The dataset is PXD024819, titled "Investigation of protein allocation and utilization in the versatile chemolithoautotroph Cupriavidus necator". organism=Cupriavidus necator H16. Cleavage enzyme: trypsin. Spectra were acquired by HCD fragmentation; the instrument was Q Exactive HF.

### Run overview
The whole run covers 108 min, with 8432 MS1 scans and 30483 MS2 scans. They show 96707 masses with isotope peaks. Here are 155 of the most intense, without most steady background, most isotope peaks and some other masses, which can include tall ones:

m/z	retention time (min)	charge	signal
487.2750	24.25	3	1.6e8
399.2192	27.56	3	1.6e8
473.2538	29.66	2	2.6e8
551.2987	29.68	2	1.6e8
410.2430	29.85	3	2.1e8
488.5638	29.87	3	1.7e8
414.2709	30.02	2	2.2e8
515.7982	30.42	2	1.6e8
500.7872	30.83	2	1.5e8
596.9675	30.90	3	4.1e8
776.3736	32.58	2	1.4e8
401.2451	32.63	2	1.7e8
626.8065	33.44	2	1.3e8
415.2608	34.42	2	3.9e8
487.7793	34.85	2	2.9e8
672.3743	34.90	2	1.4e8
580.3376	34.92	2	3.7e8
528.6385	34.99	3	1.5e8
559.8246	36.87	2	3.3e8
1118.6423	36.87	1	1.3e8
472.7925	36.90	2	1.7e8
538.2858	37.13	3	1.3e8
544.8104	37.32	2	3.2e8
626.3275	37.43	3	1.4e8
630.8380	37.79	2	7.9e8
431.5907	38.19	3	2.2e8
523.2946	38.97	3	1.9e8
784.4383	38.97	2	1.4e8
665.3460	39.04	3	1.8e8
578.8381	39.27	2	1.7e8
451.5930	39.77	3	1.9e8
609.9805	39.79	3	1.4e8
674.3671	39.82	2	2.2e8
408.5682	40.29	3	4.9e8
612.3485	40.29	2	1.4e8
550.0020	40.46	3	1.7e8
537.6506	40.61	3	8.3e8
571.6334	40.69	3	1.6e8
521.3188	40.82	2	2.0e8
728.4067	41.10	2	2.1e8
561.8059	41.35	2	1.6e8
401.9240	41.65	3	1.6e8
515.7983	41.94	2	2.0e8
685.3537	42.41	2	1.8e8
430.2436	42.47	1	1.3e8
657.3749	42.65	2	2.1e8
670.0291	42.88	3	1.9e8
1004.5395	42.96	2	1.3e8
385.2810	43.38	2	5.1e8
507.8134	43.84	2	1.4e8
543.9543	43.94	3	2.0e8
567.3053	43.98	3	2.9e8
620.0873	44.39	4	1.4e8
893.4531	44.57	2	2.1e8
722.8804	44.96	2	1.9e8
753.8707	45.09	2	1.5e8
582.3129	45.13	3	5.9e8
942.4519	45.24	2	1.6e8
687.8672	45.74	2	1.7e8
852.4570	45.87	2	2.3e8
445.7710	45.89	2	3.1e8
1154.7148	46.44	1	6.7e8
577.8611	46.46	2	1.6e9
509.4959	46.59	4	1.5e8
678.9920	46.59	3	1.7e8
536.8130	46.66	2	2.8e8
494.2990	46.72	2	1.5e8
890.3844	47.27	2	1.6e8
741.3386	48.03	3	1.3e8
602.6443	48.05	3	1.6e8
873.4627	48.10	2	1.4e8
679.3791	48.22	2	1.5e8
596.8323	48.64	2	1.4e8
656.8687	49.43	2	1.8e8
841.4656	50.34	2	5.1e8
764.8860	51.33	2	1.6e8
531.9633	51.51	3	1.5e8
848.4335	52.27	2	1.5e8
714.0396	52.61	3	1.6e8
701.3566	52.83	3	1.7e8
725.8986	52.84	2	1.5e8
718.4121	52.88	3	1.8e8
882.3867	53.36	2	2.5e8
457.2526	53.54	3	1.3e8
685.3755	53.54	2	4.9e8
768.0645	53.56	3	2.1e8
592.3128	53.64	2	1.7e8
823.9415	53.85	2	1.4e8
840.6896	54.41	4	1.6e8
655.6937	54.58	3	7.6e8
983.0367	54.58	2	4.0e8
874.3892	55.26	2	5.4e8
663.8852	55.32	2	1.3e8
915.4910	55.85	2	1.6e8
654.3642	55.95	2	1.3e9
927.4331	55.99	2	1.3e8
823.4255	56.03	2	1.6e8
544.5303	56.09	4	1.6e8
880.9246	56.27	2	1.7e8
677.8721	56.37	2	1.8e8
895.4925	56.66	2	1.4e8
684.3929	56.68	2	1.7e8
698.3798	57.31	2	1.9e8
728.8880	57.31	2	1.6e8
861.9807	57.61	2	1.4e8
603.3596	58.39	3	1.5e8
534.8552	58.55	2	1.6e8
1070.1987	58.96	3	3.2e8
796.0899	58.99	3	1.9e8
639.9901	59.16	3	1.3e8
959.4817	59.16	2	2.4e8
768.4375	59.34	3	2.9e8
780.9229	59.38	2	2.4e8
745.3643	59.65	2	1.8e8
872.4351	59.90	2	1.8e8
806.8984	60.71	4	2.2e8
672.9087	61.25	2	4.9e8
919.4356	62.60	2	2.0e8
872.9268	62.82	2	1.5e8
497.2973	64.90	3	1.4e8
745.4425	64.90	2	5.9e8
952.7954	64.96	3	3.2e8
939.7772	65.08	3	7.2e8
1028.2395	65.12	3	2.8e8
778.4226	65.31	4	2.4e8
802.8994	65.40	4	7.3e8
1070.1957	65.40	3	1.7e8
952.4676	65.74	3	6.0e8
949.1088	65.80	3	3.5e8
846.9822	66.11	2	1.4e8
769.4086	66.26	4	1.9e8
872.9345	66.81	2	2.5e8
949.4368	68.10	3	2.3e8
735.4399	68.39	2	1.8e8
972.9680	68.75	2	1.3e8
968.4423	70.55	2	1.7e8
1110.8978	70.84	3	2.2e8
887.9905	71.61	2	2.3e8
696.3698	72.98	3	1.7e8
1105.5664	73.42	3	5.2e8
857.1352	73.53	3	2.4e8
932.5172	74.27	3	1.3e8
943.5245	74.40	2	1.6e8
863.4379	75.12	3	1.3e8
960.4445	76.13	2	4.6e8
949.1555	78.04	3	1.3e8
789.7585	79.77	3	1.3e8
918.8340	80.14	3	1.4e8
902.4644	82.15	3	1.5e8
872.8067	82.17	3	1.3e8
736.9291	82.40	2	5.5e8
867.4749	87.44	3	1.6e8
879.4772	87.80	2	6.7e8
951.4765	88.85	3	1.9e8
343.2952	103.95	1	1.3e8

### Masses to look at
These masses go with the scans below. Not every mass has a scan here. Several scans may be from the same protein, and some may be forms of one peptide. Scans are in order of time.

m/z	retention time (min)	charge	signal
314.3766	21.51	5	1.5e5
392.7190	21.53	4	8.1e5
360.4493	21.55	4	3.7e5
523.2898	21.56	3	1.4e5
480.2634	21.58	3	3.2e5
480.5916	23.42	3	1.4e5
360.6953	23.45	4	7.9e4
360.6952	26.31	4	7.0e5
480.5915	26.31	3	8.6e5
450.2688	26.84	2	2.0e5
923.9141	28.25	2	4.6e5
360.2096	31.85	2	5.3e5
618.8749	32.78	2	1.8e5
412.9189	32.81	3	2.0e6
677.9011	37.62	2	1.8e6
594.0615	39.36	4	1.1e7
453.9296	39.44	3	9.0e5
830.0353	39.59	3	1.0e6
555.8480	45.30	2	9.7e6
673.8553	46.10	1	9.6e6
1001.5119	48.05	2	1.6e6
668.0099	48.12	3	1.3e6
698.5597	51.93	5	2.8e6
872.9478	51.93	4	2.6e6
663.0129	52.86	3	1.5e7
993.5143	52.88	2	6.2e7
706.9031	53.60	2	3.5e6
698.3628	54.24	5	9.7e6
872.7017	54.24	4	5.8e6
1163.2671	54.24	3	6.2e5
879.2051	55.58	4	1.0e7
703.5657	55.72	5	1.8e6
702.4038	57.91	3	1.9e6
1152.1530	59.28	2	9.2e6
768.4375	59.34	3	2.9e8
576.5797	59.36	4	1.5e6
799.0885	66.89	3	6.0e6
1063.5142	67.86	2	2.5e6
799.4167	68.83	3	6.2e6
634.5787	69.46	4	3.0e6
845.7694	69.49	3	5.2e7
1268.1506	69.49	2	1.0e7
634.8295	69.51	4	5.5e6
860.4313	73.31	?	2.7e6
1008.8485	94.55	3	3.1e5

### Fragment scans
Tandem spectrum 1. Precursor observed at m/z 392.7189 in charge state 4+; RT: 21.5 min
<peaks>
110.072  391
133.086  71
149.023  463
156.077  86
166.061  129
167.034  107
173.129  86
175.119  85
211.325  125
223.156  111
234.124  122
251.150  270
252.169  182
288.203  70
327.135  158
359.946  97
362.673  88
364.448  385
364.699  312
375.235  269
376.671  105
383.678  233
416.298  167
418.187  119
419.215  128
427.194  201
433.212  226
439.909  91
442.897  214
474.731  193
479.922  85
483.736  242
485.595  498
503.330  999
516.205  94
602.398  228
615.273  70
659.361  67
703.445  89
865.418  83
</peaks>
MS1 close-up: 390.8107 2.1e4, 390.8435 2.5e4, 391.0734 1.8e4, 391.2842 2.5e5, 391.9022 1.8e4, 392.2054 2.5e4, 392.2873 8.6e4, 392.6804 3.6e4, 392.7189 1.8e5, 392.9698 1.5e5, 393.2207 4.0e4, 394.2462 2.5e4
Interpreted peaks: 110.072: imm H, 223.156: a2, 251.150: b2, 252.169: y4++, 364.448: y12++++, 364.699: y12++++ isotope, 383.678: b6++, 416.298: y3, 433.212: b7++, 439.909: y11+++, 474.731: b8-H2O++, 483.736: b8++, 485.595: y12+++, 503.330: y4, 516.205: internal N[Deamidated]RDE, 602.398: y5, 659.361: y11++, 703.445: y6, 865.418: b7
Best candidate: LHN[Deamidated]RDEVTVSLRK
Chance of being right: 0.95

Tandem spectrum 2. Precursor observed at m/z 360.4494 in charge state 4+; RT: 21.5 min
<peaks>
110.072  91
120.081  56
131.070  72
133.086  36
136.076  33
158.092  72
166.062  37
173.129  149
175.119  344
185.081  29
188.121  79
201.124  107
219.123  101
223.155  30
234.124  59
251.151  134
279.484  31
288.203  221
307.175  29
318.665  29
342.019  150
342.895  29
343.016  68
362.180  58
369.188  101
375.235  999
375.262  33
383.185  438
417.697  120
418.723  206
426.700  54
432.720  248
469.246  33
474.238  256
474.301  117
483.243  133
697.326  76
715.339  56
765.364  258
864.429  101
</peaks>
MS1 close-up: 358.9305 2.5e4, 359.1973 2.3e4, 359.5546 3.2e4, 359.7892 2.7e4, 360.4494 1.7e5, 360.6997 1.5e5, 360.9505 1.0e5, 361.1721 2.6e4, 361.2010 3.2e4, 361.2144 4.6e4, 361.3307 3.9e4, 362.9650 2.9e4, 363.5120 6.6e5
Interpreted peaks: 110.072: imm H, 158.092: y1-NH3, 173.129: internal VT-CO, 175.119: y1, 188.121: y3++, 201.124: internal VT, 223.155: a2, 251.151: b2, 288.203: y2, 318.665: b5++, 375.235: y3, 383.185: b6++, 432.720: b7++, 474.238: b8-H2O++, 474.301: y4, 483.243: b8++, 765.364: b6, 864.429: b7
Best candidate: LHNRDEVTVSLR
Chance of being right: 0.99

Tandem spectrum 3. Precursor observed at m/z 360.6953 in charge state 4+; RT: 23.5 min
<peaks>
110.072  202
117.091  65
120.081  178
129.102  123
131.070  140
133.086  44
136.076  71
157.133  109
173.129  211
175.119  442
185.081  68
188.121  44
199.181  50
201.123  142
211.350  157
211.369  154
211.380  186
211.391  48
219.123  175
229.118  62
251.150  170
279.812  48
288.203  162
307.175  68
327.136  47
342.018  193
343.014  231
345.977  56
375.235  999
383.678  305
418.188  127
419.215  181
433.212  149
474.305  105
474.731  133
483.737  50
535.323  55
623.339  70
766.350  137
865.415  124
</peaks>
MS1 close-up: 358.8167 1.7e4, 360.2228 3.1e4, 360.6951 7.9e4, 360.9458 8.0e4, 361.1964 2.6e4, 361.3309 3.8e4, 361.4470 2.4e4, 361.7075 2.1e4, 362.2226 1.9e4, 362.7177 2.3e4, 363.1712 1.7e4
Compared with scan 2, this peptide measures about 0.98 Da heavier. Recurring here: scan 2's b2, y1, y2, y3, y3++ and y4. Shifted by that mass, divided by the ion's charge: scan 2's b6 to 766.350, b6++ to 383.678, b7 to 865.415, b7++ to 433.212, b8++ to 483.737.
Interpreted peaks: 110.072: imm H, 173.129: internal VT-CO, 175.119: y1, 188.121: y3++, 201.123: internal VT, 229.118: internal EV, 251.150: b2, 288.203: y2, 375.235: y3, 383.678: b6++, 433.212: b7++, 474.305: y4, 474.731: b8-H2O++, 483.737: b8++, 766.350: b6, 865.415: b7
Best candidate: LHN[Deamidated]RDEVTVSLR
Chance of being right: 0.95

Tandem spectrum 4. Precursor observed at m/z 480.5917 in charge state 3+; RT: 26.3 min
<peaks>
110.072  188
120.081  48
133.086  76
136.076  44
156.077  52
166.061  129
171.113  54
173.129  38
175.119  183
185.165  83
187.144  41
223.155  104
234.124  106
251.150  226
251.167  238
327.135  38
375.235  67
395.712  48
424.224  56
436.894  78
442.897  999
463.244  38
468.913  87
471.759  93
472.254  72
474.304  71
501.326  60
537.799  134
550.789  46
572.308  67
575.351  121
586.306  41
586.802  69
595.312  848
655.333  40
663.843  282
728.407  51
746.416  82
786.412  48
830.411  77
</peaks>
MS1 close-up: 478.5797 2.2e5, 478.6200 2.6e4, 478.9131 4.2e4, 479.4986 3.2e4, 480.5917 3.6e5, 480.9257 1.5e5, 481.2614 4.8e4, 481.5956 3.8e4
The same neutral mass as scan 3, at another charge, but 3 min later. Recurring here: scan 3's b2, y1, y3 and y4.
Interpreted peaks: 110.072: imm H, 175.119: y1, 223.155: a2, 251.150: b2, 375.235: y3, 442.897: y11+++, 474.304: y4, 537.799: y9++, 575.351: y5, 586.306: y10-H2O++, 586.802: y10-NH3++, 595.312: y10++, 655.333: y11-NH3++, 663.843: y11++
Best candidate: LHN[Deamidated]RDEVTVSLR
Chance of being right: 0.98

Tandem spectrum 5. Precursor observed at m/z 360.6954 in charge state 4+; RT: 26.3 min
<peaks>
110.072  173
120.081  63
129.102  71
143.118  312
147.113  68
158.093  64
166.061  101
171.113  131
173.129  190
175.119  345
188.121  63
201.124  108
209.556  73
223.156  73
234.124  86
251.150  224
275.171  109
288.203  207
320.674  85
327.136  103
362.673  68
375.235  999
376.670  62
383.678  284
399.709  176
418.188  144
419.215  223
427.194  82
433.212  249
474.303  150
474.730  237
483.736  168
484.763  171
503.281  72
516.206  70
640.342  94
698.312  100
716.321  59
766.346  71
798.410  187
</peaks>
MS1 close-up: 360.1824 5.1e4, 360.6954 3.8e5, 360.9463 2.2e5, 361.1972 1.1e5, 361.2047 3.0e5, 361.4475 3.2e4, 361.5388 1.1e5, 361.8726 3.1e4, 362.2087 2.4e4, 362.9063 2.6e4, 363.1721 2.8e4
Same precursor as scan 3, but 3 min later. Shared peaks include scan 3's b6++, b7++, b8++, y1, y2, y3, y3++ and y4.
Interpreted peaks: 110.072: imm H, 158.093: y1-NH3, 173.129: internal VT-CO, 175.119: y1, 188.121: y3++, 201.124: internal VT, 223.156: a2, 251.150: b2, 288.203: y2, 375.235: y3, 383.678: b6++, 433.212: b7++, 474.303: y4, 474.730: b8-H2O++, 483.736: b8++, 516.206: internal N[Deamidated]RDE, 766.346: b6
Best candidate: LHN[Deamidated]RDEVTVSLR
Chance of being right: 0.95

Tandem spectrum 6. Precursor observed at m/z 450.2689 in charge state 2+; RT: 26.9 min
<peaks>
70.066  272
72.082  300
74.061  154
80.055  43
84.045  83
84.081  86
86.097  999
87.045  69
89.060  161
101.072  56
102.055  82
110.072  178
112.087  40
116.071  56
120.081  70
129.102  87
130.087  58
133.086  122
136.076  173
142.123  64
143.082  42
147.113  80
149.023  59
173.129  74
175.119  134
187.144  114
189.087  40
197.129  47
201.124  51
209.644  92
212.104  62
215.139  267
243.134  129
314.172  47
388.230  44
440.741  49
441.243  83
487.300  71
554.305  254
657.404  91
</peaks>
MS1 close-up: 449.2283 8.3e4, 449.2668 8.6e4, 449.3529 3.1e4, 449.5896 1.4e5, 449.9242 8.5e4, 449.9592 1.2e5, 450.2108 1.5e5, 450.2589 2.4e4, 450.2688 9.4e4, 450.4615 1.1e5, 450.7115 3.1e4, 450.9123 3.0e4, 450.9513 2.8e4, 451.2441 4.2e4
Interpreted peaks: 72.082: imm V, 84.045: imm E-H2O, 86.097: imm L/I, 102.055: imm E, 112.087: imm R-NH3, 143.082: internal AA, 175.119: y1, 215.139: a2, 243.134: b2, 314.172: b3, 388.230: y4, 487.300: y5, 657.404: y7
Best candidate: LEAVVAAAR
Chance of being right: 0.80

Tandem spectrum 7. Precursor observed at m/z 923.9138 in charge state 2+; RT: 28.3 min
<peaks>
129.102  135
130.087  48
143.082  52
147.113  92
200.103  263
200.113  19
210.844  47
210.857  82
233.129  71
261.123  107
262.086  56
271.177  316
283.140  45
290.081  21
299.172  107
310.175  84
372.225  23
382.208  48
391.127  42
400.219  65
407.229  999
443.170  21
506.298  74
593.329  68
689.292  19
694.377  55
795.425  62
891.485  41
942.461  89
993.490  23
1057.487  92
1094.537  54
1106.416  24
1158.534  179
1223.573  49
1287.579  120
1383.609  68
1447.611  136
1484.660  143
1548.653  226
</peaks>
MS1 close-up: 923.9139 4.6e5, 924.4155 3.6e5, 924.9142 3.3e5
Interpreted peaks: 129.102: y1-H2O, 130.087: y1-NH3, 143.082: b2, 147.113: y1, 200.103: b3, 233.129: internal PY-CO, 261.123: internal PY, 262.086: internal TC[Carbamidomethyl], 271.177: a4, 290.081: internal C[Carbamidomethyl]E, 299.172: b4, 310.175: y2, 372.225: a5, 382.208: b5-H2O, 391.127: internal TC[Carbamidomethyl]E, 400.219: b5, 407.229: y3, 506.298: y4, 593.329: y5, 689.292: b7, 694.377: y6, 795.425: y7, 942.461: y8, 993.490: y9-CH4SO, 1057.487: y9, 1094.537: y10-CH4SO, 1158.534: y10, 1223.573: y11-CH4SO, 1287.579: y11, 1383.609: y12-CH4SO, 1447.611: y12, 1484.660: y13-CH4SO, 1548.653: y13
Best candidate: AAGVTC[Carbamidomethyl]ETDM[Oxidation]TTSVPYK
Chance of being right: 0.99

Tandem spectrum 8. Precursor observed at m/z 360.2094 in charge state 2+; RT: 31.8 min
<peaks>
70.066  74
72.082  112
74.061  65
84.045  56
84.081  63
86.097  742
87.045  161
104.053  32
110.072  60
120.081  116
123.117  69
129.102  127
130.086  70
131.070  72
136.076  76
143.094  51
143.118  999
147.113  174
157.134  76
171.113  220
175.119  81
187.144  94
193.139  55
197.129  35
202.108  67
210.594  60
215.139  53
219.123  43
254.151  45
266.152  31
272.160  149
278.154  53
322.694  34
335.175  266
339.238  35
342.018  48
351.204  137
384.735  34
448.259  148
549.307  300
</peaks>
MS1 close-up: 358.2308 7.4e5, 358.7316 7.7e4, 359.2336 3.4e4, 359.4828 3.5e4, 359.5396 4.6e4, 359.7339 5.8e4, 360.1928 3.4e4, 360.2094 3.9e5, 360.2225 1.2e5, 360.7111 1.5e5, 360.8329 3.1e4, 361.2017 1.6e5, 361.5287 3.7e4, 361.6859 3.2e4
Interpreted peaks: 74.061: imm T, 84.081: imm K-NH3, 86.097: imm L/I, 104.053: imm M, 129.102: y1-H2O, 130.086: y1-NH3, 143.118: a2, 147.113: y1, 171.113: b2, 187.144: internal LT-CO, 197.129: internal LT-H2O, 215.139: internal LT, 254.151: b3-H2O, 266.152: y5-H2O++, 272.160: b3, 278.154: y2, 322.694: y6-H2O++, 335.175: y3, 351.204: parent-H2O++, 448.259: y4, 549.307: y5
Best candidate: GLTLGMK
Chance of being right: 0.99

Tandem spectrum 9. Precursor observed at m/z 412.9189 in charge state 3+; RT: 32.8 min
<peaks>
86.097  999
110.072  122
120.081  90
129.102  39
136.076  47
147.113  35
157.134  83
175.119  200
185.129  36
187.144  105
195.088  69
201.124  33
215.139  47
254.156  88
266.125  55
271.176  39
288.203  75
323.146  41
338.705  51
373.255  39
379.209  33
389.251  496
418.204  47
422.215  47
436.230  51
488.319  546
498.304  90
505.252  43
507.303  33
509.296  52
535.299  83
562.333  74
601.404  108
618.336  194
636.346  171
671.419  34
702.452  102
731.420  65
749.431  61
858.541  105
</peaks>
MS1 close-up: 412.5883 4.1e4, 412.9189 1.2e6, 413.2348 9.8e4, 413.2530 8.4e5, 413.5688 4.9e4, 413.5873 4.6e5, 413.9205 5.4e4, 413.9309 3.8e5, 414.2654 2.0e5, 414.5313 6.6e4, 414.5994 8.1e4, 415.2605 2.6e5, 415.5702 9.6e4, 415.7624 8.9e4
Interpreted peaks: 86.097: imm L/I, 110.072: imm H, 157.134: a2, 175.119: y1, 185.129: b2, 187.144: internal TI-CO, 195.088: internal GH, 201.124: internal VT, 215.139: internal TI, 266.125: internal AGH, 271.176: y2-NH3, 288.203: y2, 323.146: internal AGHG, 379.209: b4, 389.251: y3, 436.230: b5, 488.319: y4, 498.304: y9++, 507.303: a6, 535.299: b6, 562.333: y11++, 601.404: y5, 618.336: b7-H2O, 636.346: b7, 702.452: y6, 731.420: b8-H2O, 749.431: b8, 858.541: y8
Best candidate: LAGHGVTIVTLR
Chance of being right: 0.99

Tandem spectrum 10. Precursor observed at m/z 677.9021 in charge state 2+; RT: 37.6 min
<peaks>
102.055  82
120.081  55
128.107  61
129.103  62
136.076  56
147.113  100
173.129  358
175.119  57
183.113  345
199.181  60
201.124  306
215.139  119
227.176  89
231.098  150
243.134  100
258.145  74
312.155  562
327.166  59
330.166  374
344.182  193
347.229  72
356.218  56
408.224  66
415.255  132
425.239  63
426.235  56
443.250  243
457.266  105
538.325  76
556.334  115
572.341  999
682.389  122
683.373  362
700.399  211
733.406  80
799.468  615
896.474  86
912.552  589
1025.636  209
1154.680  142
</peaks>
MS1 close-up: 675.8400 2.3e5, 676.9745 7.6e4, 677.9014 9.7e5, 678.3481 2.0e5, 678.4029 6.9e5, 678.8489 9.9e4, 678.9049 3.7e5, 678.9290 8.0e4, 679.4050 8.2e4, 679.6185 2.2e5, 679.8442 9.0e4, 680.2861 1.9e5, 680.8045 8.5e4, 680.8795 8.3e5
Interpreted peaks: 102.055: imm E, 129.103: y1-H2O, 147.113: y1, 173.129: a2, 183.113: b2-H2O, 199.181: internal IL-CO, 201.124: b2, 215.139: internal EI-CO, 227.176: internal IL, 231.098: internal TE, 243.134: internal EI, 312.155: b3-H2O, 327.166: internal PGAT, 330.166: b3, 344.182: internal TEI, 347.229: y3, 356.218: internal EIL, 415.255: a4, 425.239: b4-H2O, 426.235: internal PGATV, 443.250: b4, 457.266: internal TEIL, 538.325: b5-H2O, 556.334: b5, 572.341: y6, 682.389: y7-H2O, 683.373: y7-NH3, 700.399: y7, 799.468: y8, 912.552: y9, 1025.636: y10, 1154.680: y11
Best candidate: VTEILVQPGATVK
Chance of being right: 0.99

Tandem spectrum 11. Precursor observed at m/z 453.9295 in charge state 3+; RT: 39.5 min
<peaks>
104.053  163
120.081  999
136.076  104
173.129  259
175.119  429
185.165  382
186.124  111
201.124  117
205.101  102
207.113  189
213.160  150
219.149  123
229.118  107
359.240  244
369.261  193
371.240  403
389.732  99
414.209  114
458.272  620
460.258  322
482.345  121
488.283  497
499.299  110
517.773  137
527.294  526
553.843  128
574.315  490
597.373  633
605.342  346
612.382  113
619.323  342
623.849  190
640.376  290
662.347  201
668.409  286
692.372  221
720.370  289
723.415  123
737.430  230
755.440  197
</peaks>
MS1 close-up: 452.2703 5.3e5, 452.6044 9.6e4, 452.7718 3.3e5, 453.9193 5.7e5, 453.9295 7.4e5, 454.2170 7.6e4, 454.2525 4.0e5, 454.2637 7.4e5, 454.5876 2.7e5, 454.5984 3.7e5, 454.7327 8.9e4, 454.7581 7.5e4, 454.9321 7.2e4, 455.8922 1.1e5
Interpreted peaks: 120.081: imm F, 175.119: y1, 185.165: internal IV-CO, 186.124: y3++, 201.124: internal LD-CO, 213.160: internal IV, 229.118: internal LD, 369.261: b3, 371.240: y3, 458.272: y4, 482.345: b4, 597.373: b5, 605.342: y5, 668.409: b6, 692.372: y6, 737.430: b7-H2O, 755.440: b7
Best candidate: RIVLDASFSPVR
Chance of being right: 0.99

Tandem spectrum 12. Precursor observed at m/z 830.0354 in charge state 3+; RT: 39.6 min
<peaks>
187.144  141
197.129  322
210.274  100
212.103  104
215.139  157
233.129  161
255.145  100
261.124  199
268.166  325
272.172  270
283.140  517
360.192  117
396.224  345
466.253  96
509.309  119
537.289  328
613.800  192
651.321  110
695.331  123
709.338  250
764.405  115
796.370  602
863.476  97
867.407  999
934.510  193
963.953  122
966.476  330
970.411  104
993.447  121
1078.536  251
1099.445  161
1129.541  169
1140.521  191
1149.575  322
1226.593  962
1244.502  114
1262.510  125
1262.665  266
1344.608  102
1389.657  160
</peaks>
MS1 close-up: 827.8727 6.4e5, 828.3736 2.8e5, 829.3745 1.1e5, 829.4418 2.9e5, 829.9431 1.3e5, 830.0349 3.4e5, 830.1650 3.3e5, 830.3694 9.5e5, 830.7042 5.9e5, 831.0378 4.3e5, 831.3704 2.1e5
Interpreted peaks: 187.144: a2, 197.129: b2-H2O, 215.139: b2, 233.129: internal YP-CO, 255.145: y2-NH3, 261.124: internal YP, 268.166: b3-H2O, 272.172: y2, 360.192: internal PYV, 466.253: y4, 537.289: y5, 613.800: y12++, 695.331: y13++, 709.338: y7, 796.370: y8, 867.407: y9, 966.476: y10, 970.411: b8, 1099.445: b9, 1129.541: y11, 1226.593: y12, 1244.502: b10-H2O, 1262.510: b10, 1389.657: y13
Best candidate: LTAYTC[Carbamidomethyl]MEEYPYVASGDAGHPR
Chance of being right: 0.99

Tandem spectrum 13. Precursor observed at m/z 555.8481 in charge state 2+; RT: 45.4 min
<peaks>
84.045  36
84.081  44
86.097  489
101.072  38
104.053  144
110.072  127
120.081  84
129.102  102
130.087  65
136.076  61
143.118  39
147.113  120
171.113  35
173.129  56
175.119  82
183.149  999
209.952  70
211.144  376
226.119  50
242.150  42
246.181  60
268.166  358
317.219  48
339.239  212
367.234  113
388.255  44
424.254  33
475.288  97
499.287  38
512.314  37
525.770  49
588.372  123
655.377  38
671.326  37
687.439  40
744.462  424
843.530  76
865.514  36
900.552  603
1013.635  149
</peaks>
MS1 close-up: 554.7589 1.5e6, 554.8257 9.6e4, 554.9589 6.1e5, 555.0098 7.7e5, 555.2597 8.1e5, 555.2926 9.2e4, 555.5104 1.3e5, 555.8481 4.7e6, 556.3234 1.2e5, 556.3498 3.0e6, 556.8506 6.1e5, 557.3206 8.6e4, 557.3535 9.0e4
Interpreted peaks: 84.081: imm K-NH3, 86.097: imm L/I, 129.102: y1-H2O, 130.087: y1-NH3, 143.118: internal LG-CO, 147.113: y1, 171.113: internal LG, 183.149: a2, 211.144: b2, 242.150: internal AAV, 246.181: y2, 268.166: b3, 317.219: y3, 339.239: a4, 367.234: b4, 388.255: y4, 424.254: b5, 475.288: y5, 588.372: y6, 687.439: y7, 744.462: y8, 843.530: y9, 865.514: b10, 900.552: y10, 1013.635: y11
Best candidate: PLGVGVLSAAVK
Chance of being right: 0.90

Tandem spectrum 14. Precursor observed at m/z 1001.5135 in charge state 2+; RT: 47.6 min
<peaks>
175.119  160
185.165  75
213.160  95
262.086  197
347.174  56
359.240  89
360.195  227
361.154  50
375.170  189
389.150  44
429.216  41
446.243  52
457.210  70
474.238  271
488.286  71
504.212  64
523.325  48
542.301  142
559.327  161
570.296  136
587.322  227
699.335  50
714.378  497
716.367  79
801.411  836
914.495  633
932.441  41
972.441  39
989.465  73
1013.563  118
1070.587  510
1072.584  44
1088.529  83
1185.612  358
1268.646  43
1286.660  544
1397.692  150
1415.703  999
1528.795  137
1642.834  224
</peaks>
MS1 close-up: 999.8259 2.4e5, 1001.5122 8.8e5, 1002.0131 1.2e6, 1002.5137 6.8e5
Interpreted peaks: 175.119: y1, 185.165: a2, 213.160: b2, 262.086: internal M[Oxidation]N, 359.240: y3, 360.195: b3, 361.154: internal VM[Oxidation]N, 375.170: internal M[Oxidation]NI, 446.243: a4, 457.210: b4-NH3, 474.238: b4, 488.286: y4, 504.212: internal M[Oxidation]NIE, 523.325: b5-CH4SO, 559.327: a5, 570.296: b5-NH3, 587.322: b5, 699.335: b6-NH3, 714.378: y6, 716.367: b6, 801.411: y7, 914.495: y8, 932.441: b8, 972.441: b9-NH3, 989.465: b9, 1013.563: y9, 1070.587: y10, 1088.529: b10, 1185.612: y11, 1268.646: y12-H2O, 1286.660: y12, 1397.692: y13-H2O, 1415.703: y13, 1528.795: y14, 1642.834: y15
Best candidate: LVM[Oxidation]NIETDGVISPEEAIR
Chance of being right: 0.99

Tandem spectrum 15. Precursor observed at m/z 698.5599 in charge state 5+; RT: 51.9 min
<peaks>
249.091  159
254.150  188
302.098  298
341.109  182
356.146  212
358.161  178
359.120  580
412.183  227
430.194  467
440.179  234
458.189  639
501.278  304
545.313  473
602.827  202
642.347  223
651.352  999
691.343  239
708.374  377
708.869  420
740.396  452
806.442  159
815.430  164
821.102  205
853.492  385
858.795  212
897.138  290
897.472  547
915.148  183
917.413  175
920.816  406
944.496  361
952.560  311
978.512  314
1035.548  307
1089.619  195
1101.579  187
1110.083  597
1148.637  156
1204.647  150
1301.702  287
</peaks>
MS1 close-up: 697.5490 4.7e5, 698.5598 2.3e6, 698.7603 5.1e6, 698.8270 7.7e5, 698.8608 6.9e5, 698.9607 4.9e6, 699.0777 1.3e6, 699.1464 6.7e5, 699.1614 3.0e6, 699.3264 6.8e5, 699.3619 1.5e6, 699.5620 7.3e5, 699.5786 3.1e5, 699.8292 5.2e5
Interpreted peaks: 302.098: b3, 341.109: b4-H2O, 358.161: internal DIE, 359.120: b4, 430.194: a5, 440.179: b5-H2O, 458.189: b5, 545.313: y11++, 602.827: y12++, 642.347: y13-H2O++, 651.352: y13++, 691.343: internal PHDVEI, 708.374: y14++, 708.869: y14++ isotope, 821.102: y23+++, 853.492: y9, 858.795: y24+++, 897.138: y25+++, 897.472: y25+++ isotope, 920.816: y26+++, 944.496: y27+++, 952.560: y10, 1089.619: y11, 1101.579: y21-NH3++, 1110.083: y21++, 1204.647: y12, 1301.702: y13
Best candidate: DGEGVVTAADIELPHDVEIINPN[Deamidated]HVIAHLSAGGK
Chance of being right: 0.90

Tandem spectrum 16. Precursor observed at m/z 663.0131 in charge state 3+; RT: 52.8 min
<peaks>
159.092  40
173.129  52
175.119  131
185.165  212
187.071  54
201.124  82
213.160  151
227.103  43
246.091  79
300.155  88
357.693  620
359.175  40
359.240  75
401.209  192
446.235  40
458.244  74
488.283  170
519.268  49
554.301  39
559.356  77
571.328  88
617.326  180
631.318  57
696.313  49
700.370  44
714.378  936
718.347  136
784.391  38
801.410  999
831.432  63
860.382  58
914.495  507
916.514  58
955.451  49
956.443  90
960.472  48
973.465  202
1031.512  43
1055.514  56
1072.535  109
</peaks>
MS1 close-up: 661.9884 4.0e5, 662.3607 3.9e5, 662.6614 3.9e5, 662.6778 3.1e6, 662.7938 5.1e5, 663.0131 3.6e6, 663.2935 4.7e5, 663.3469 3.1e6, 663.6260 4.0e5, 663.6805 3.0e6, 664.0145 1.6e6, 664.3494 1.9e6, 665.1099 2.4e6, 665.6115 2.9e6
Interpreted peaks: 173.129: internal IS-CO, 175.119: y1, 185.165: a2, 201.124: internal IS, 213.160: b2, 227.103: internal PE, 246.091: internal MN, 357.693: y6++, 359.175: internal MNI, 359.240: y3, 401.209: y7++, 458.244: b4, 488.283: y4, 554.301: b5-NH3, 571.328: b5, 617.326: y5, 700.370: b6, 714.378: y6, 784.391: b7-NH3, 801.410: b7, 914.495: y8, 955.451: b9-H2O, 956.443: b9-NH3, 973.465: b9, 1055.514: b10-NH3, 1072.535: b10
Best candidate: LVMNIETDGVISPEEAIR via the M+1 peak
Chance of being right: 0.99

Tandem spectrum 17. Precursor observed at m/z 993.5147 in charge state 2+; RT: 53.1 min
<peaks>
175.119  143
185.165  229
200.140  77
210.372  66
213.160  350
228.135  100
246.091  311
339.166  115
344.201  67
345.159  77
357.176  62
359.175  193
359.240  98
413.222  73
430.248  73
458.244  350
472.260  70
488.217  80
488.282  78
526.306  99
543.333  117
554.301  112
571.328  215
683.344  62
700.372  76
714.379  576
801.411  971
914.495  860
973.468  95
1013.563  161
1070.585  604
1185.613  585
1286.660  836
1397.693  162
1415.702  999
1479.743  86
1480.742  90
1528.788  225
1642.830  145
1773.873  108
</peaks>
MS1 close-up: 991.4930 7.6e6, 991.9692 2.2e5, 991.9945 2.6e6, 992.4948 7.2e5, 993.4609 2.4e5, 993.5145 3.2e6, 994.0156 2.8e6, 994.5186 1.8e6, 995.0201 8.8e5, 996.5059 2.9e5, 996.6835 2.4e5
Compared with scan 14, this peptide measures about 16.00 Da lighter. The peaks in common include that scan's y6, y8, y9, y10, y12, y13, y14 and y15. Moved by the same mass: that scan's b3 to 344.201, b4 to 458.244, b5 to 571.328, b6 to 700.372, b9 to 973.468.
Interpreted peaks: 175.119: y1, 185.165: a2, 200.140: internal NI-CO, 213.160: b2, 228.135: internal NI, 246.091: internal MN, 339.166: internal NIE-H2O, 344.201: b3, 345.159: internal VMN, 357.176: internal NIE, 359.175: internal MNI, 359.240: y3, 430.248: a4, 458.244: b4, 488.217: internal MNIE, 488.282: y4, 543.333: a5, 554.301: b5-NH3, 571.328: b5, 683.344: b6-NH3, 700.372: b6, 714.379: y6, 801.411: b7, 914.495: y8, 973.468: b9, 1013.563: y9, 1070.585: y10, 1185.613: b11, 1286.660: y12, 1397.693: y13-H2O, 1415.702: y13, 1480.742: b14-H2O, 1528.788: y14, 1642.830: y15, 1773.873: y16
Best candidate: LVMNIETDGVISPEEAIR
Chance of being right: 0.99

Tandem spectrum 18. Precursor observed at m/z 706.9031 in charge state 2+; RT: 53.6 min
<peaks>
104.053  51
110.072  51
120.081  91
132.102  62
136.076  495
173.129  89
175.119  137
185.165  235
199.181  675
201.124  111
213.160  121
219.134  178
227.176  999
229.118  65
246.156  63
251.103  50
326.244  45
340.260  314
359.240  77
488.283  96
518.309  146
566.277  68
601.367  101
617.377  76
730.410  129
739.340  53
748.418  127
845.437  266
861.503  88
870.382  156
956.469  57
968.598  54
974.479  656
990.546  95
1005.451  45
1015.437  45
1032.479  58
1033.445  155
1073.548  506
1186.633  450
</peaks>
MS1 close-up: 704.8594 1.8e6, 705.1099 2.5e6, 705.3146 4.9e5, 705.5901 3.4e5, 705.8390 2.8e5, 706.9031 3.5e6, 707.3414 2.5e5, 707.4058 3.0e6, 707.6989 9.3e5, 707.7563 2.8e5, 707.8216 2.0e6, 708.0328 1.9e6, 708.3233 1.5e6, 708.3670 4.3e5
Interpreted peaks: 175.119: y1, 185.165: internal LV-CO, 199.181: a2, 201.124: internal VE-CO, 213.160: internal LV, 227.176: b2, 229.118: internal VE, 246.156: y2, 326.244: internal LLV, 340.260: b3, 359.240: y3, 488.283: y4, 601.367: y5, 730.410: y6, 845.437: y7, 956.469: y8-H2O, 974.479: y8, 1073.548: y9, 1186.633: y10
Best candidate: ILLVEDEIELAR
Chance of being right: 0.99

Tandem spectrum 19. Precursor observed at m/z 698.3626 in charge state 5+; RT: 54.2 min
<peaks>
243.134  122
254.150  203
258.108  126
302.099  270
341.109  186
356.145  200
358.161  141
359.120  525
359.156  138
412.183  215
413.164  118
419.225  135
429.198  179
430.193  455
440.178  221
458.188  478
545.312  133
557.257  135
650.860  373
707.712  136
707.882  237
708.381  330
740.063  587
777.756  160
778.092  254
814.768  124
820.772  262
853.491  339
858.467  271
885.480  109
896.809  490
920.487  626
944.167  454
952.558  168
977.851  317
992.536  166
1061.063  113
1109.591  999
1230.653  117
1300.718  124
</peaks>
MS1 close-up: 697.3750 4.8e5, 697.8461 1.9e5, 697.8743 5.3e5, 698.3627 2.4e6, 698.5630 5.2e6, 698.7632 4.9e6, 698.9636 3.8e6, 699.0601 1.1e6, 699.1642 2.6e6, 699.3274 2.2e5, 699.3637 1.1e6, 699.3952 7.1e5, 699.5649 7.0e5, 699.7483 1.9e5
Compared with scan 15, the neutral mass is about 0.99 Da lighter. Shared peaks include that scan's b3, b4, b5, y9, y10 and y11++. Moved by the same mass, divided by the ion's charge: that scan's y13 to 1300.718, y13++ to 650.860, y14++ to 707.882, y21++ to 1109.591, y23+++ to 820.772.
Interpreted peaks: 243.134: internal IE, 258.108: internal AAD, 302.099: b3, 341.109: b4-H2O, 358.161: internal DIE, 359.120: b4, 359.156: internal TAAD, 419.225: y5, 429.198: internal ADIE, 430.193: a5, 440.178: b5-H2O, 458.188: b5, 545.312: y11++, 557.257: b6, 650.860: y13++, 707.712: y20+++, 707.882: y14++, 708.381: y14++ isotope, 740.063: y21+++, 777.756: y22+++, 778.092: y22+++ isotope, 820.772: y23+++, 853.491: y9, 858.467: y24+++, 885.480: y17++, 896.809: y25+++, 920.487: y26+++, 944.167: y27+++, 952.558: y10, 977.851: y28+++, 992.536: y19++, 1061.063: y20++, 1109.591: y21++, 1230.653: y23++, 1300.718: y13
Best candidate: DGEGVVTAADIELPHDVEIINPNHVIAHLSAGGK
Chance of being right: 0.99

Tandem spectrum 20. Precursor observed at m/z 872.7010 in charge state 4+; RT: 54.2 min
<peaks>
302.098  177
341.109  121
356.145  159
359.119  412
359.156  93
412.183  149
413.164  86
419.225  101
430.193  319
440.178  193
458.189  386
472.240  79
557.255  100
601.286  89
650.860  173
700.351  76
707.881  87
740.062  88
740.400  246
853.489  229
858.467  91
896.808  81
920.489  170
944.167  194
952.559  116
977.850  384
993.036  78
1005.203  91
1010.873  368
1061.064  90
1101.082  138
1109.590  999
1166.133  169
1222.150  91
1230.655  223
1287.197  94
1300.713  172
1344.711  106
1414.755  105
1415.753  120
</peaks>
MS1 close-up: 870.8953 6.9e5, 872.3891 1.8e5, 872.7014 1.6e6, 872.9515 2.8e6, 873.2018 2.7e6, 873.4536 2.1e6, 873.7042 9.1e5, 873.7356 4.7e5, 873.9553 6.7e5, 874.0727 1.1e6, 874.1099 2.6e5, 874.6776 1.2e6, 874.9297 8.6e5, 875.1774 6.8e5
Same neutral mass as scan 19, in a different charge state and at about the same time. Recurring here: that scan's y21++, y21+++, y23++, y24+++, y25+++, y26+++, y27+++ and y28+++.
Interpreted peaks: 302.098: b3, 341.109: b4-H2O, 359.119: b4, 359.156: internal TAAD, 419.225: y5, 430.193: a5, 440.178: b5-H2O, 458.189: b5, 557.255: b6, 650.860: y13++, 707.881: y14++, 740.062: y21+++, 740.400: y8, 853.489: y9, 858.467: y24+++, 896.808: y25+++, 920.489: y26+++, 944.167: y27+++, 952.559: y10, 977.850: y28+++, 1010.873: y29+++, 1061.064: y20++, 1101.082: y21-NH3++, 1109.590: y21++, 1166.133: y22++, 1222.150: y23-NH3++, 1230.655: y23++, 1287.197: y24++, 1300.713: y13, 1344.711: y25++, 1414.755: y14, 1415.753: y27++
Best candidate: DGEGVVTAADIELPHDVEIINPNHVIAHLSAGGK
Chance of being right: 0.99

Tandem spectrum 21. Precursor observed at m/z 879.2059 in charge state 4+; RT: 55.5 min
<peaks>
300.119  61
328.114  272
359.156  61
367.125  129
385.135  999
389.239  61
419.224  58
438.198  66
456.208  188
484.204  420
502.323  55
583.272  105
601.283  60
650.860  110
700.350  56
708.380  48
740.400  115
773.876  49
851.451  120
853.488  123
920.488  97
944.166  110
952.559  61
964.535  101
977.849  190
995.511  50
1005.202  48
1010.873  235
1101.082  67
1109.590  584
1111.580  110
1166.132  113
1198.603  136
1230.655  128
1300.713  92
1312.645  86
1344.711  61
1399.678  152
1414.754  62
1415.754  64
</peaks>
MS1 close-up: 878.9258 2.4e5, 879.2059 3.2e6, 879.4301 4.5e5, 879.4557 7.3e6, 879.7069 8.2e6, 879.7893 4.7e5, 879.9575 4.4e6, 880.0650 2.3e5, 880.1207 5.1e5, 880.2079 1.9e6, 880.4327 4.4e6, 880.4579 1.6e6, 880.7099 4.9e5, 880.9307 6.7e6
Interpreted peaks: 300.119: a3, 328.114: b3, 359.156: internal TAAD, 367.125: b4-H2O, 385.135: b4, 419.224: y5, 456.208: a5, 484.204: b5, 583.272: b6, 650.860: y13++, 740.400: y8, 853.488: y9, 920.488: y26+++, 944.166: y27+++, 952.559: y10, 977.849: y28+++, 1010.873: y29+++, 1101.082: y21-NH3++, 1109.590: y21++, 1166.132: y22++, 1230.655: y23++, 1300.713: y13, 1344.711: y25++, 1414.754: y14, 1415.754: y27++
Best candidate: [Delta:H(2)C(2)]-DGEGVVTAADIELPHDVEIINPNHVIAHLSAGGK
Chance of being right: 0.40

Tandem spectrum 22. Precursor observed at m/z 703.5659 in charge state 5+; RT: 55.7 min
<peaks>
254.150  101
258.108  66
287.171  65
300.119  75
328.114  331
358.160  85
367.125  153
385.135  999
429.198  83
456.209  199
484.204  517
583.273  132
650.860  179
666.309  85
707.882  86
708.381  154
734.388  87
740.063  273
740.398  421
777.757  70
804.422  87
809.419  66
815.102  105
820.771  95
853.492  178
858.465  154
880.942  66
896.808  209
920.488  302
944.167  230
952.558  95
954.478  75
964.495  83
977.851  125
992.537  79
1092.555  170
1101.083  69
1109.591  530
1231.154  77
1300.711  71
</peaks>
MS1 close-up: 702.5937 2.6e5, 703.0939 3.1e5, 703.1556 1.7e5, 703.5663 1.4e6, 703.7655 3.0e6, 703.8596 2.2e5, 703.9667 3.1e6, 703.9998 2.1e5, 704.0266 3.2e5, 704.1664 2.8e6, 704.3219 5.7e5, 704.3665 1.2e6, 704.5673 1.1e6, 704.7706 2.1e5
Against scan 19, the neutral mass is about 26.02 Da heavier. The peaks in common include scan 19's y21+++, y22+++, y23+++, y24+++, y25+++, y26+++, y27+++ and y28+++. Moved by the same mass: scan 19's b3 to 328.114, b4 to 385.135, b5 to 484.204, b6 to 583.273.
Interpreted peaks: 258.108: internal AAD, 300.119: a3, 328.114: b3, 358.160: internal DIE, 367.125: b4-H2O, 385.135: b4, 429.198: internal ADIE, 456.209: a5, 484.204: b5, 583.273: b6, 650.860: y13++, 666.309: b7-H2O, 707.882: y14++, 740.063: y21+++, 740.398: y8, 777.757: y22+++, 820.771: y23+++, 853.492: y9, 858.465: y24+++, 896.808: y25+++, 920.488: y26+++, 944.167: y27+++, 952.558: y10, 977.851: y28+++, 992.537: y19++, 1101.083: y21-NH3++, 1109.591: y21++, 1300.711: y13
Best candidate: [Delta:H(2)C(2)]-DGEGVVTAADIELPHDVEIINPNHVIAHLSAGGK
Chance of being right: 0.85

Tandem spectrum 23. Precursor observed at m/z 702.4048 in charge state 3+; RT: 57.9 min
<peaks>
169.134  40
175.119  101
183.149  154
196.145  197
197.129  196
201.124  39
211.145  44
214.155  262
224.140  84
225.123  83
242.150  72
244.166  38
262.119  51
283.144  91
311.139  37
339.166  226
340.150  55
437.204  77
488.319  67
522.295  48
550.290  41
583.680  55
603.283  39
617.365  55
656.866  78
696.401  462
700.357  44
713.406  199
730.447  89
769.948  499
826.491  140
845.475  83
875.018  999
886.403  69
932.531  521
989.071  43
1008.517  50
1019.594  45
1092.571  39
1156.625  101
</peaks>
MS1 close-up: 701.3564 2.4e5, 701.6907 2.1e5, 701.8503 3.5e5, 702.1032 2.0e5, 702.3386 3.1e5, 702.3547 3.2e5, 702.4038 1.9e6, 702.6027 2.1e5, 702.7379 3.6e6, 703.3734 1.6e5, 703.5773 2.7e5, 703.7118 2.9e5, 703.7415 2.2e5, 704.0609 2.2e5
Interpreted peaks: 169.134: internal PV-CO, 175.119: y1, 183.149: internal PI-CO, 197.129: internal PV, 201.124: internal TV, 211.145: internal PI, 214.155: a2, 224.140: b2-H2O, 225.123: b2-NH3, 242.150: b2, 339.166: b3-H2O, 340.150: b3-NH3, 437.204: b4-NH3, 488.319: y4, 550.290: b5-NH3, 583.680: y15+++, 617.365: y5, 656.866: y11++, 696.401: parent-H2O+++, 713.406: y12++, 730.447: y6, 769.948: y13++, 826.491: y14++, 845.475: y7, 875.018: y15++, 932.531: y16++, 989.071: y17++, 1156.625: y10
Best candidate: QIDPILLRPVDDLELTVR
Chance of being right: 0.99

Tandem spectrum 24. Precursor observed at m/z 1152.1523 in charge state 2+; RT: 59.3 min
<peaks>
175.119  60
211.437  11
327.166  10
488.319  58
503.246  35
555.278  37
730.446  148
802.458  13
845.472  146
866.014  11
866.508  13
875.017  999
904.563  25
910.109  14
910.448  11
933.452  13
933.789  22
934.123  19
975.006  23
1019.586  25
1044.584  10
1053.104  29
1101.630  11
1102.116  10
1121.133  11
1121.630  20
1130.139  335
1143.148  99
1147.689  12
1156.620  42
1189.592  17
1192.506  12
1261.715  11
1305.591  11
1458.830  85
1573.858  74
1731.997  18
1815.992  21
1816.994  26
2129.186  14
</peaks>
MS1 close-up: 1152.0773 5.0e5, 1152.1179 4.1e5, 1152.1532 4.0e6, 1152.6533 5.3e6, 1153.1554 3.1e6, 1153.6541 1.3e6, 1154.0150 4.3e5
Compared with scan 23, the neutral mass is about 198.10 Da heavier. Recurring here: that scan's y1, y4, y6, y7, y10 and y15++.
Interpreted peaks: 175.119: y1, 327.166: b3, 488.319: y4, 555.278: b5, 730.446: y6, 845.472: y7, 866.014: y15-H2O++, 866.508: y15-NH3++, 875.017: y15++, 1044.584: y18-NH3++, 1053.104: y18++, 1101.630: y19++, 1143.148: parent-H2O++, 1147.689: b10, 1156.620: y10, 1458.830: b13, 1573.858: b14, 1731.997: y15-NH3, 1815.992: b16, 1816.994: b16 isotope, 2129.186: b19
Best candidate: TPQIDPILLRPVDDLELTVR
Chance of being right: 0.90

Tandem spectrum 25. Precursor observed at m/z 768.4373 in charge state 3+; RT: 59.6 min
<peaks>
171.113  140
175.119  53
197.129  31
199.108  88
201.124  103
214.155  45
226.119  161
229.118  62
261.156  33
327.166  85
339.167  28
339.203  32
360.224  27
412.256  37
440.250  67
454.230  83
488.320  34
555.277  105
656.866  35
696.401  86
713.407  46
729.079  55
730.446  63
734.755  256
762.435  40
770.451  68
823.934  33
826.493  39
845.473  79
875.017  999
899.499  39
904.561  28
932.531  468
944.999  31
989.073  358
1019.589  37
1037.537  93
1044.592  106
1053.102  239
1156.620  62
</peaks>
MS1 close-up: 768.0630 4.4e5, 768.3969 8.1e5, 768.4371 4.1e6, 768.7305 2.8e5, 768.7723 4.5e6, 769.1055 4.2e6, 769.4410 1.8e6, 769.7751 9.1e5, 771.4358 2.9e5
Same neutral mass as scan 24, at another charge and at about the same time. Shared peaks include that scan's b5, y1, y4, y6, y7, y10, y15++ and y18++.
Interpreted peaks: 171.113: a2, 175.119: y1, 197.129: internal PV, 199.108: b2, 201.124: internal TV, 226.119: internal PQ, 229.118: internal ID, 327.166: b3, 339.203: internal PQI, 412.256: a4, 440.250: b4, 454.230: internal PQID, 488.320: y4, 555.277: b5, 656.866: y11++, 713.407: y12++, 730.446: y6, 734.755: y19+++, 762.435: parent-H2O+++, 826.493: y14++, 845.473: y7, 875.017: y15++, 899.499: b16-H2O++, 932.531: y16++, 989.073: y17++, 1044.592: y18-NH3++, 1053.102: y18++, 1156.620: y10
Best candidate: TPQIDPILLRPVDDLELTVR
Chance of being right: 0.99

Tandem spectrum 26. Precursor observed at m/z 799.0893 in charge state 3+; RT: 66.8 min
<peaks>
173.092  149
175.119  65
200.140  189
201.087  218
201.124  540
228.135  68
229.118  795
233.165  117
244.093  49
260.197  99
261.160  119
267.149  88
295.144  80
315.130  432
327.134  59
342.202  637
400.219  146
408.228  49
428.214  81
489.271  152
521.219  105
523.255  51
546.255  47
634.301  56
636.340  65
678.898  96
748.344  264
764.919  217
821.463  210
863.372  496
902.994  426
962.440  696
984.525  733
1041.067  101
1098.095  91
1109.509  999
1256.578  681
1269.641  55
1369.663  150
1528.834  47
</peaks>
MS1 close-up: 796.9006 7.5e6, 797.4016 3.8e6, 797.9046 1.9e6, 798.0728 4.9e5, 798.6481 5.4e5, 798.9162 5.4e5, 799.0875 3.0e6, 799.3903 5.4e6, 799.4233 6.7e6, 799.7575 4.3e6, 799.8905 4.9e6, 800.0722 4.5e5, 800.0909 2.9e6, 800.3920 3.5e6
Interpreted peaks: 173.092: a2, 201.087: b2, 260.197: y2, 315.130: b3, 342.202: internal DLI, 400.219: a4, 428.214: b4, 678.898: y11++, 764.919: y13++, 821.463: y14++, 902.994: y15++, 984.525: y16++, 1041.067: y17++, 1098.095: y18++, 1528.834: y13
Best candidate: AENIYYIGDLIQRTENELLK
Chance of being right: 0.90

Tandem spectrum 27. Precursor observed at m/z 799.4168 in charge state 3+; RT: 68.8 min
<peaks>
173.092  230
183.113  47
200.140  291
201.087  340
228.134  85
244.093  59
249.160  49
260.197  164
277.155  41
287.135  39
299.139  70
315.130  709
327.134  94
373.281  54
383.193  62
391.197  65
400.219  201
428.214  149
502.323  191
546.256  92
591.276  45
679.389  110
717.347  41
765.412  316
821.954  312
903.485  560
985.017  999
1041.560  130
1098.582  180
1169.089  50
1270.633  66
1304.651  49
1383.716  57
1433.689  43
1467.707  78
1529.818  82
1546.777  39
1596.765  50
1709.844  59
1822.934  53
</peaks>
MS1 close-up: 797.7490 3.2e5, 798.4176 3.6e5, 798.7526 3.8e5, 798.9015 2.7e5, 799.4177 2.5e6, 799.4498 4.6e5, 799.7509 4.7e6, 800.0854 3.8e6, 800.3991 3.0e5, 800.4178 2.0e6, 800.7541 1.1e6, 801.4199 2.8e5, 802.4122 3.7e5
Compared with scan 26, the neutral mass is about 0.98 Da heavier. The peaks in common include that scan's b2, b3, b4 and y2. Shifted by that mass, divided by the ion's charge: that scan's y11++ to 679.389, y13 to 1529.818, y13++ to 765.412, y14++ to 821.954, y15++ to 903.485.
Interpreted peaks: 173.092: a2, 200.140: internal NI-CO, 201.087: b2, 228.134: internal NI, 244.093: internal EN, 249.160: internal IY-CO, 260.197: y2, 277.155: internal IY, 287.135: a3, 299.139: internal YY-CO, 315.130: b3, 327.134: internal YY, 373.281: y3, 391.197: internal NIY, 400.219: a4, 428.214: b4, 502.323: y4, 591.276: b5, 679.389: y11++, 765.412: y13++, 821.954: y14++, 903.485: y15++, 985.017: y16++, 1041.560: y17++, 1098.582: y18++, 1529.818: y13
Best candidate: AENIYYIGDLIQRTEN[Deamidated]ELLK
Chance of being right: 0.95

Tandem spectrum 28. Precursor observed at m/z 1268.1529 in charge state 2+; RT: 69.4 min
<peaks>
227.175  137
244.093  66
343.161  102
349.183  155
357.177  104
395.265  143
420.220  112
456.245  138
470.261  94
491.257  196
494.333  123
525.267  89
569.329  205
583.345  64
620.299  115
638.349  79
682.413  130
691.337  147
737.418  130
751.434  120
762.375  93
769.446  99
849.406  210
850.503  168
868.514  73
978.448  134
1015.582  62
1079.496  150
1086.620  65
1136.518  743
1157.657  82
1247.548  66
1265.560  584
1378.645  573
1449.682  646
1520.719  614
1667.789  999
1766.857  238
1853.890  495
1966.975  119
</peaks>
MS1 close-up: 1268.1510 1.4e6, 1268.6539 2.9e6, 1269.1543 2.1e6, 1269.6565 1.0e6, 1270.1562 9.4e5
Interpreted peaks: 227.175: b2, 244.093: internal DQ, 343.161: internal VDQ, 349.183: y3, 357.177: internal DQL, 420.220: y4, 456.245: internal LVDQ, 491.257: y5, 569.329: b5, 620.299: y6, 682.413: b6, 691.337: y7, 751.434: b7-H2O, 762.375: y8, 769.446: b7, 849.406: y9, 850.503: b8-H2O, 868.514: b8, 978.448: y10, 1015.582: b9, 1079.496: y11, 1086.620: b10, 1136.518: y12, 1157.657: b11, 1247.548: y13-H2O, 1265.560: y13, 1378.645: y14, 1449.682: y15, 1520.719: y16, 1667.789: y17, 1766.857: y18, 1853.890: y19, 1966.975: y20
Best candidate: ILVDQLSVFAALEGTESAAEAASSR
Chance of being right: 0.99

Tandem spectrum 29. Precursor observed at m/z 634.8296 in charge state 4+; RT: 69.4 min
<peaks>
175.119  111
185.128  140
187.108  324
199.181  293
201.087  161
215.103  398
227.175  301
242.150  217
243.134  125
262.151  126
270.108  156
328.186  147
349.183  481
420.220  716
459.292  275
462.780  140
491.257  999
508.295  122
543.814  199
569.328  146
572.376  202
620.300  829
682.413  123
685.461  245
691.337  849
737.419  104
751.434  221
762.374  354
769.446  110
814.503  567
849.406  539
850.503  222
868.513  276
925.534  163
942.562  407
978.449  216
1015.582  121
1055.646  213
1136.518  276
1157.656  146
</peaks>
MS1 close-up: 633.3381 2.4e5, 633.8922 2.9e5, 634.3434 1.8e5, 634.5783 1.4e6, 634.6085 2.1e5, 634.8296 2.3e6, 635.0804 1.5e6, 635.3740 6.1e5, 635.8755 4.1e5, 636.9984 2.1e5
Interpreted peaks: 175.119: y1, 185.128: internal AL, 187.108: internal SV, 199.181: a2, 201.087: internal AE, 215.103: internal VD, 227.175: b2, 242.150: internal QL, 243.134: internal LE, 262.151: y2, 328.186: internal LVD, 349.183: y3, 420.220: y4, 491.257: y5, 569.328: b5, 620.300: y6, 682.413: b6, 691.337: y7, 751.434: b7-H2O, 762.374: y8, 769.446: b7, 849.406: y9, 850.503: b8-H2O, 868.513: b8, 978.449: y10, 1015.582: b9, 1136.518: y12, 1157.656: b11
Best candidate: ILVDQLSVFAALEGTESAAEAASSR via the M+1 peak
Chance of being right: 0.99

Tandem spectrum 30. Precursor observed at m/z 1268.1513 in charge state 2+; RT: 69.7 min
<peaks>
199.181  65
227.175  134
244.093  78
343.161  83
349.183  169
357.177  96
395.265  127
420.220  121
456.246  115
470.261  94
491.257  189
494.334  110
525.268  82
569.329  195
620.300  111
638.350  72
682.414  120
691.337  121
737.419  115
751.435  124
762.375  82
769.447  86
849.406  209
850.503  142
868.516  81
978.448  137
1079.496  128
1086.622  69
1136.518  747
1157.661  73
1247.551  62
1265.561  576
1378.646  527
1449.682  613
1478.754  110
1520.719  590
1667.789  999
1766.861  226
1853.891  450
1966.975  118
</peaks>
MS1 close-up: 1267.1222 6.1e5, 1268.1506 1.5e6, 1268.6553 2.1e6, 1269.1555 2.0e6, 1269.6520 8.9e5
Same precursor as scan 28 and at about the same time. Recurring here: scan 28's y13, y14, y15, y16, y17, y18, y19 and y20.
Interpreted peaks: 199.181: a2, 227.175: b2, 244.093: internal DQ, 343.161: internal VDQ, 349.183: y3, 357.177: internal DQL, 420.220: y4, 456.246: internal LVDQ, 491.257: y5, 569.329: b5, 620.300: y6, 682.414: b6, 691.337: y7, 751.435: b7-H2O, 762.375: y8, 769.447: b7, 849.406: y9, 850.503: b8-H2O, 868.516: b8, 978.448: y10, 1079.496: y11, 1086.622: b10, 1136.518: y12, 1157.661: b11, 1247.551: y13-H2O, 1265.561: y13, 1378.646: y14, 1449.682: y15, 1520.719: y16, 1667.789: y17, 1766.861: y18, 1853.891: y19, 1966.975: y20
Best candidate: ILVDQLSVFAALEGTESAAEAASSR
Chance of being right: 0.99

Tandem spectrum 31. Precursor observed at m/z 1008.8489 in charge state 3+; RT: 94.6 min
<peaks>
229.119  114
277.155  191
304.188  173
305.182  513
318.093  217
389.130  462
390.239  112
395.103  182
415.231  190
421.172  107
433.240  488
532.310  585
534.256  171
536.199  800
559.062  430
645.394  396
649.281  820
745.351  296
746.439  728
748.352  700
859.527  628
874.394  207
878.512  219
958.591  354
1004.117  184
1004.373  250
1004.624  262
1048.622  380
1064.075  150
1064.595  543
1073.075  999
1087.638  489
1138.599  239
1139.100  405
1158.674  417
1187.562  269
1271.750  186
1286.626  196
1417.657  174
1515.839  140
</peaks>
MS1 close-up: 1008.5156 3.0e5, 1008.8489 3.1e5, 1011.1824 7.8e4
Interpreted peaks: nothing assigned
Best candidate: unidentified

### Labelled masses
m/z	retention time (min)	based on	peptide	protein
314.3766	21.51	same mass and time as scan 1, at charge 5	LHN[Deamidated]RDEVTVSLRK	rpoA
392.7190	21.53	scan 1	LHN[Deamidated]RDEVTVSLRK	rpoA
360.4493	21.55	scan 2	LHNRDEVTVSLR	rpoA
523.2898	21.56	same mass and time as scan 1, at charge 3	LHN[Deamidated]RDEVTVSLRK	rpoA
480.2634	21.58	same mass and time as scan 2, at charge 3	LHNRDEVTVSLR	rpoA
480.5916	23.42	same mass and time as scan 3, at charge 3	LHN[Deamidated]RDEVTVSLR	rpoA
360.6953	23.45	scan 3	LHN[Deamidated]RDEVTVSLR	rpoA
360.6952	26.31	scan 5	LHN[Deamidated]RDEVTVSLR	rpoA
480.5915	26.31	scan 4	LHN[Deamidated]RDEVTVSLR	rpoA
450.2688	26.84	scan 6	LEAVVAAAR (uncertain)	Universal stress protein (Q0K9R3), if the peptide is right
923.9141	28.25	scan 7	AAGVTC[Carbamidomethyl]ETDM[Oxidation]TTSVPYK	Universal stress protein (Q0K9R3)
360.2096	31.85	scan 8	GLTLGMK	rpoA
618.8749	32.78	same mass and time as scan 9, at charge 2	LAGHGVTIVTLR	Response regulator (Q0K5D9)
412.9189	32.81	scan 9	LAGHGVTIVTLR	Response regulator (Q0K5D9)
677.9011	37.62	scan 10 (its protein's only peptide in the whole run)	VTEILVQPGATVK	acrA8 (rests on one peptide)
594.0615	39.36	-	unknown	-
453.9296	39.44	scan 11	RIVLDASFSPVR	rpoA
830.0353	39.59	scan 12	LTAYTC[Carbamidomethyl]MEEYPYVASGDAGHPR	Universal stress protein (Q0K9R3)
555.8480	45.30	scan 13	PLGVGVLSAAVK	-
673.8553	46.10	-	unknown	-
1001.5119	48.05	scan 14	LVM[Oxidation]NIETDGVISPEEAIR	rpoA
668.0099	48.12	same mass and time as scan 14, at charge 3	LVM[Oxidation]NIETDGVISPEEAIR	rpoA
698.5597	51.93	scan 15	DGEGVVTAADIELPHDVEIINPN[Deamidated]HVIAHLSAGGK	rpoA
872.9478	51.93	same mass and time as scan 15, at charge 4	DGEGVVTAADIELPHDVEIINPN[Deamidated]HVIAHLSAGGK	rpoA
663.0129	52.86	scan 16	LVMNIETDGVISPEEAIR via the M+1 peak	rpoA
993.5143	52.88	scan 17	LVMNIETDGVISPEEAIR	rpoA
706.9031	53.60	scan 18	ILLVEDEIELAR	Response regulator (Q0K5D9)
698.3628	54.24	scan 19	DGEGVVTAADIELPHDVEIINPNHVIAHLSAGGK	rpoA
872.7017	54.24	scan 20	DGEGVVTAADIELPHDVEIINPNHVIAHLSAGGK	rpoA
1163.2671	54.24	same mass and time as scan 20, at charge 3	DGEGVVTAADIELPHDVEIINPNHVIAHLSAGGK	rpoA
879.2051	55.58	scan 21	[Delta:H(2)C(2)]-DGEGVVTAADIELPHDVEIINPNHVIAHLSAGGK (only a guess)	rpoA, if the peptide is right
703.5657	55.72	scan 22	[Delta:H(2)C(2)]-DGEGVVTAADIELPHDVEIINPNHVIAHLSAGGK	rpoA
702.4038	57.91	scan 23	QIDPILLRPVDDLELTVR	rpoA
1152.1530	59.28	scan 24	TPQIDPILLRPVDDLELTVR	rpoA
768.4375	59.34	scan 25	TPQIDPILLRPVDDLELTVR	rpoA
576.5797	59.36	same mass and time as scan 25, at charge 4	TPQIDPILLRPVDDLELTVR	rpoA
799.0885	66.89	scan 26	AENIYYIGDLIQRTENELLK	rpoA
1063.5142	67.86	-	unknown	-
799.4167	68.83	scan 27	AENIYYIGDLIQRTEN[Deamidated]ELLK	rpoA
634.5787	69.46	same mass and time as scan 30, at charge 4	ILVDQLSVFAALEGTESAAEAASSR	rpoA
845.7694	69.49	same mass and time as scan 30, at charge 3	ILVDQLSVFAALEGTESAAEAASSR	rpoA
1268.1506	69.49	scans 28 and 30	ILVDQLSVFAALEGTESAAEAASSR	rpoA
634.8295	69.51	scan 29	ILVDQLSVFAALEGTESAAEAASSR via the M+1 peak	rpoA
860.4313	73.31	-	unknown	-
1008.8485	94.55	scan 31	unknown	-

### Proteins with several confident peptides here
- Scans 1, 2, 3, 4, 5, 8, 11, 14, 15, 16, 17, 19, 20, 22, 23, 24, 25, 26, 27, 28, 29 and 30: 10 peptides of DNA-directed RNA polymerase subunit alpha (rpoA, Q0K645). These scans cover residues 89-135, 166-177, 197-214, 219-263, 270-289 and 309-315 of its 326 residues. Scan 21 may belong here too.
- Scans 7 and 12: 2 peptides of Universal stress protein (H16_A2161, Q0K9R3). These scans cover residues 33-54 and 79-95 of its 143 residues. Scan 6 may belong here too.
- Scans 9 and 18: 2 peptides of Response regulator (H16_A3726, Q0K5D9). These scans cover residues 3-14 and 201-212 of its 224 residues.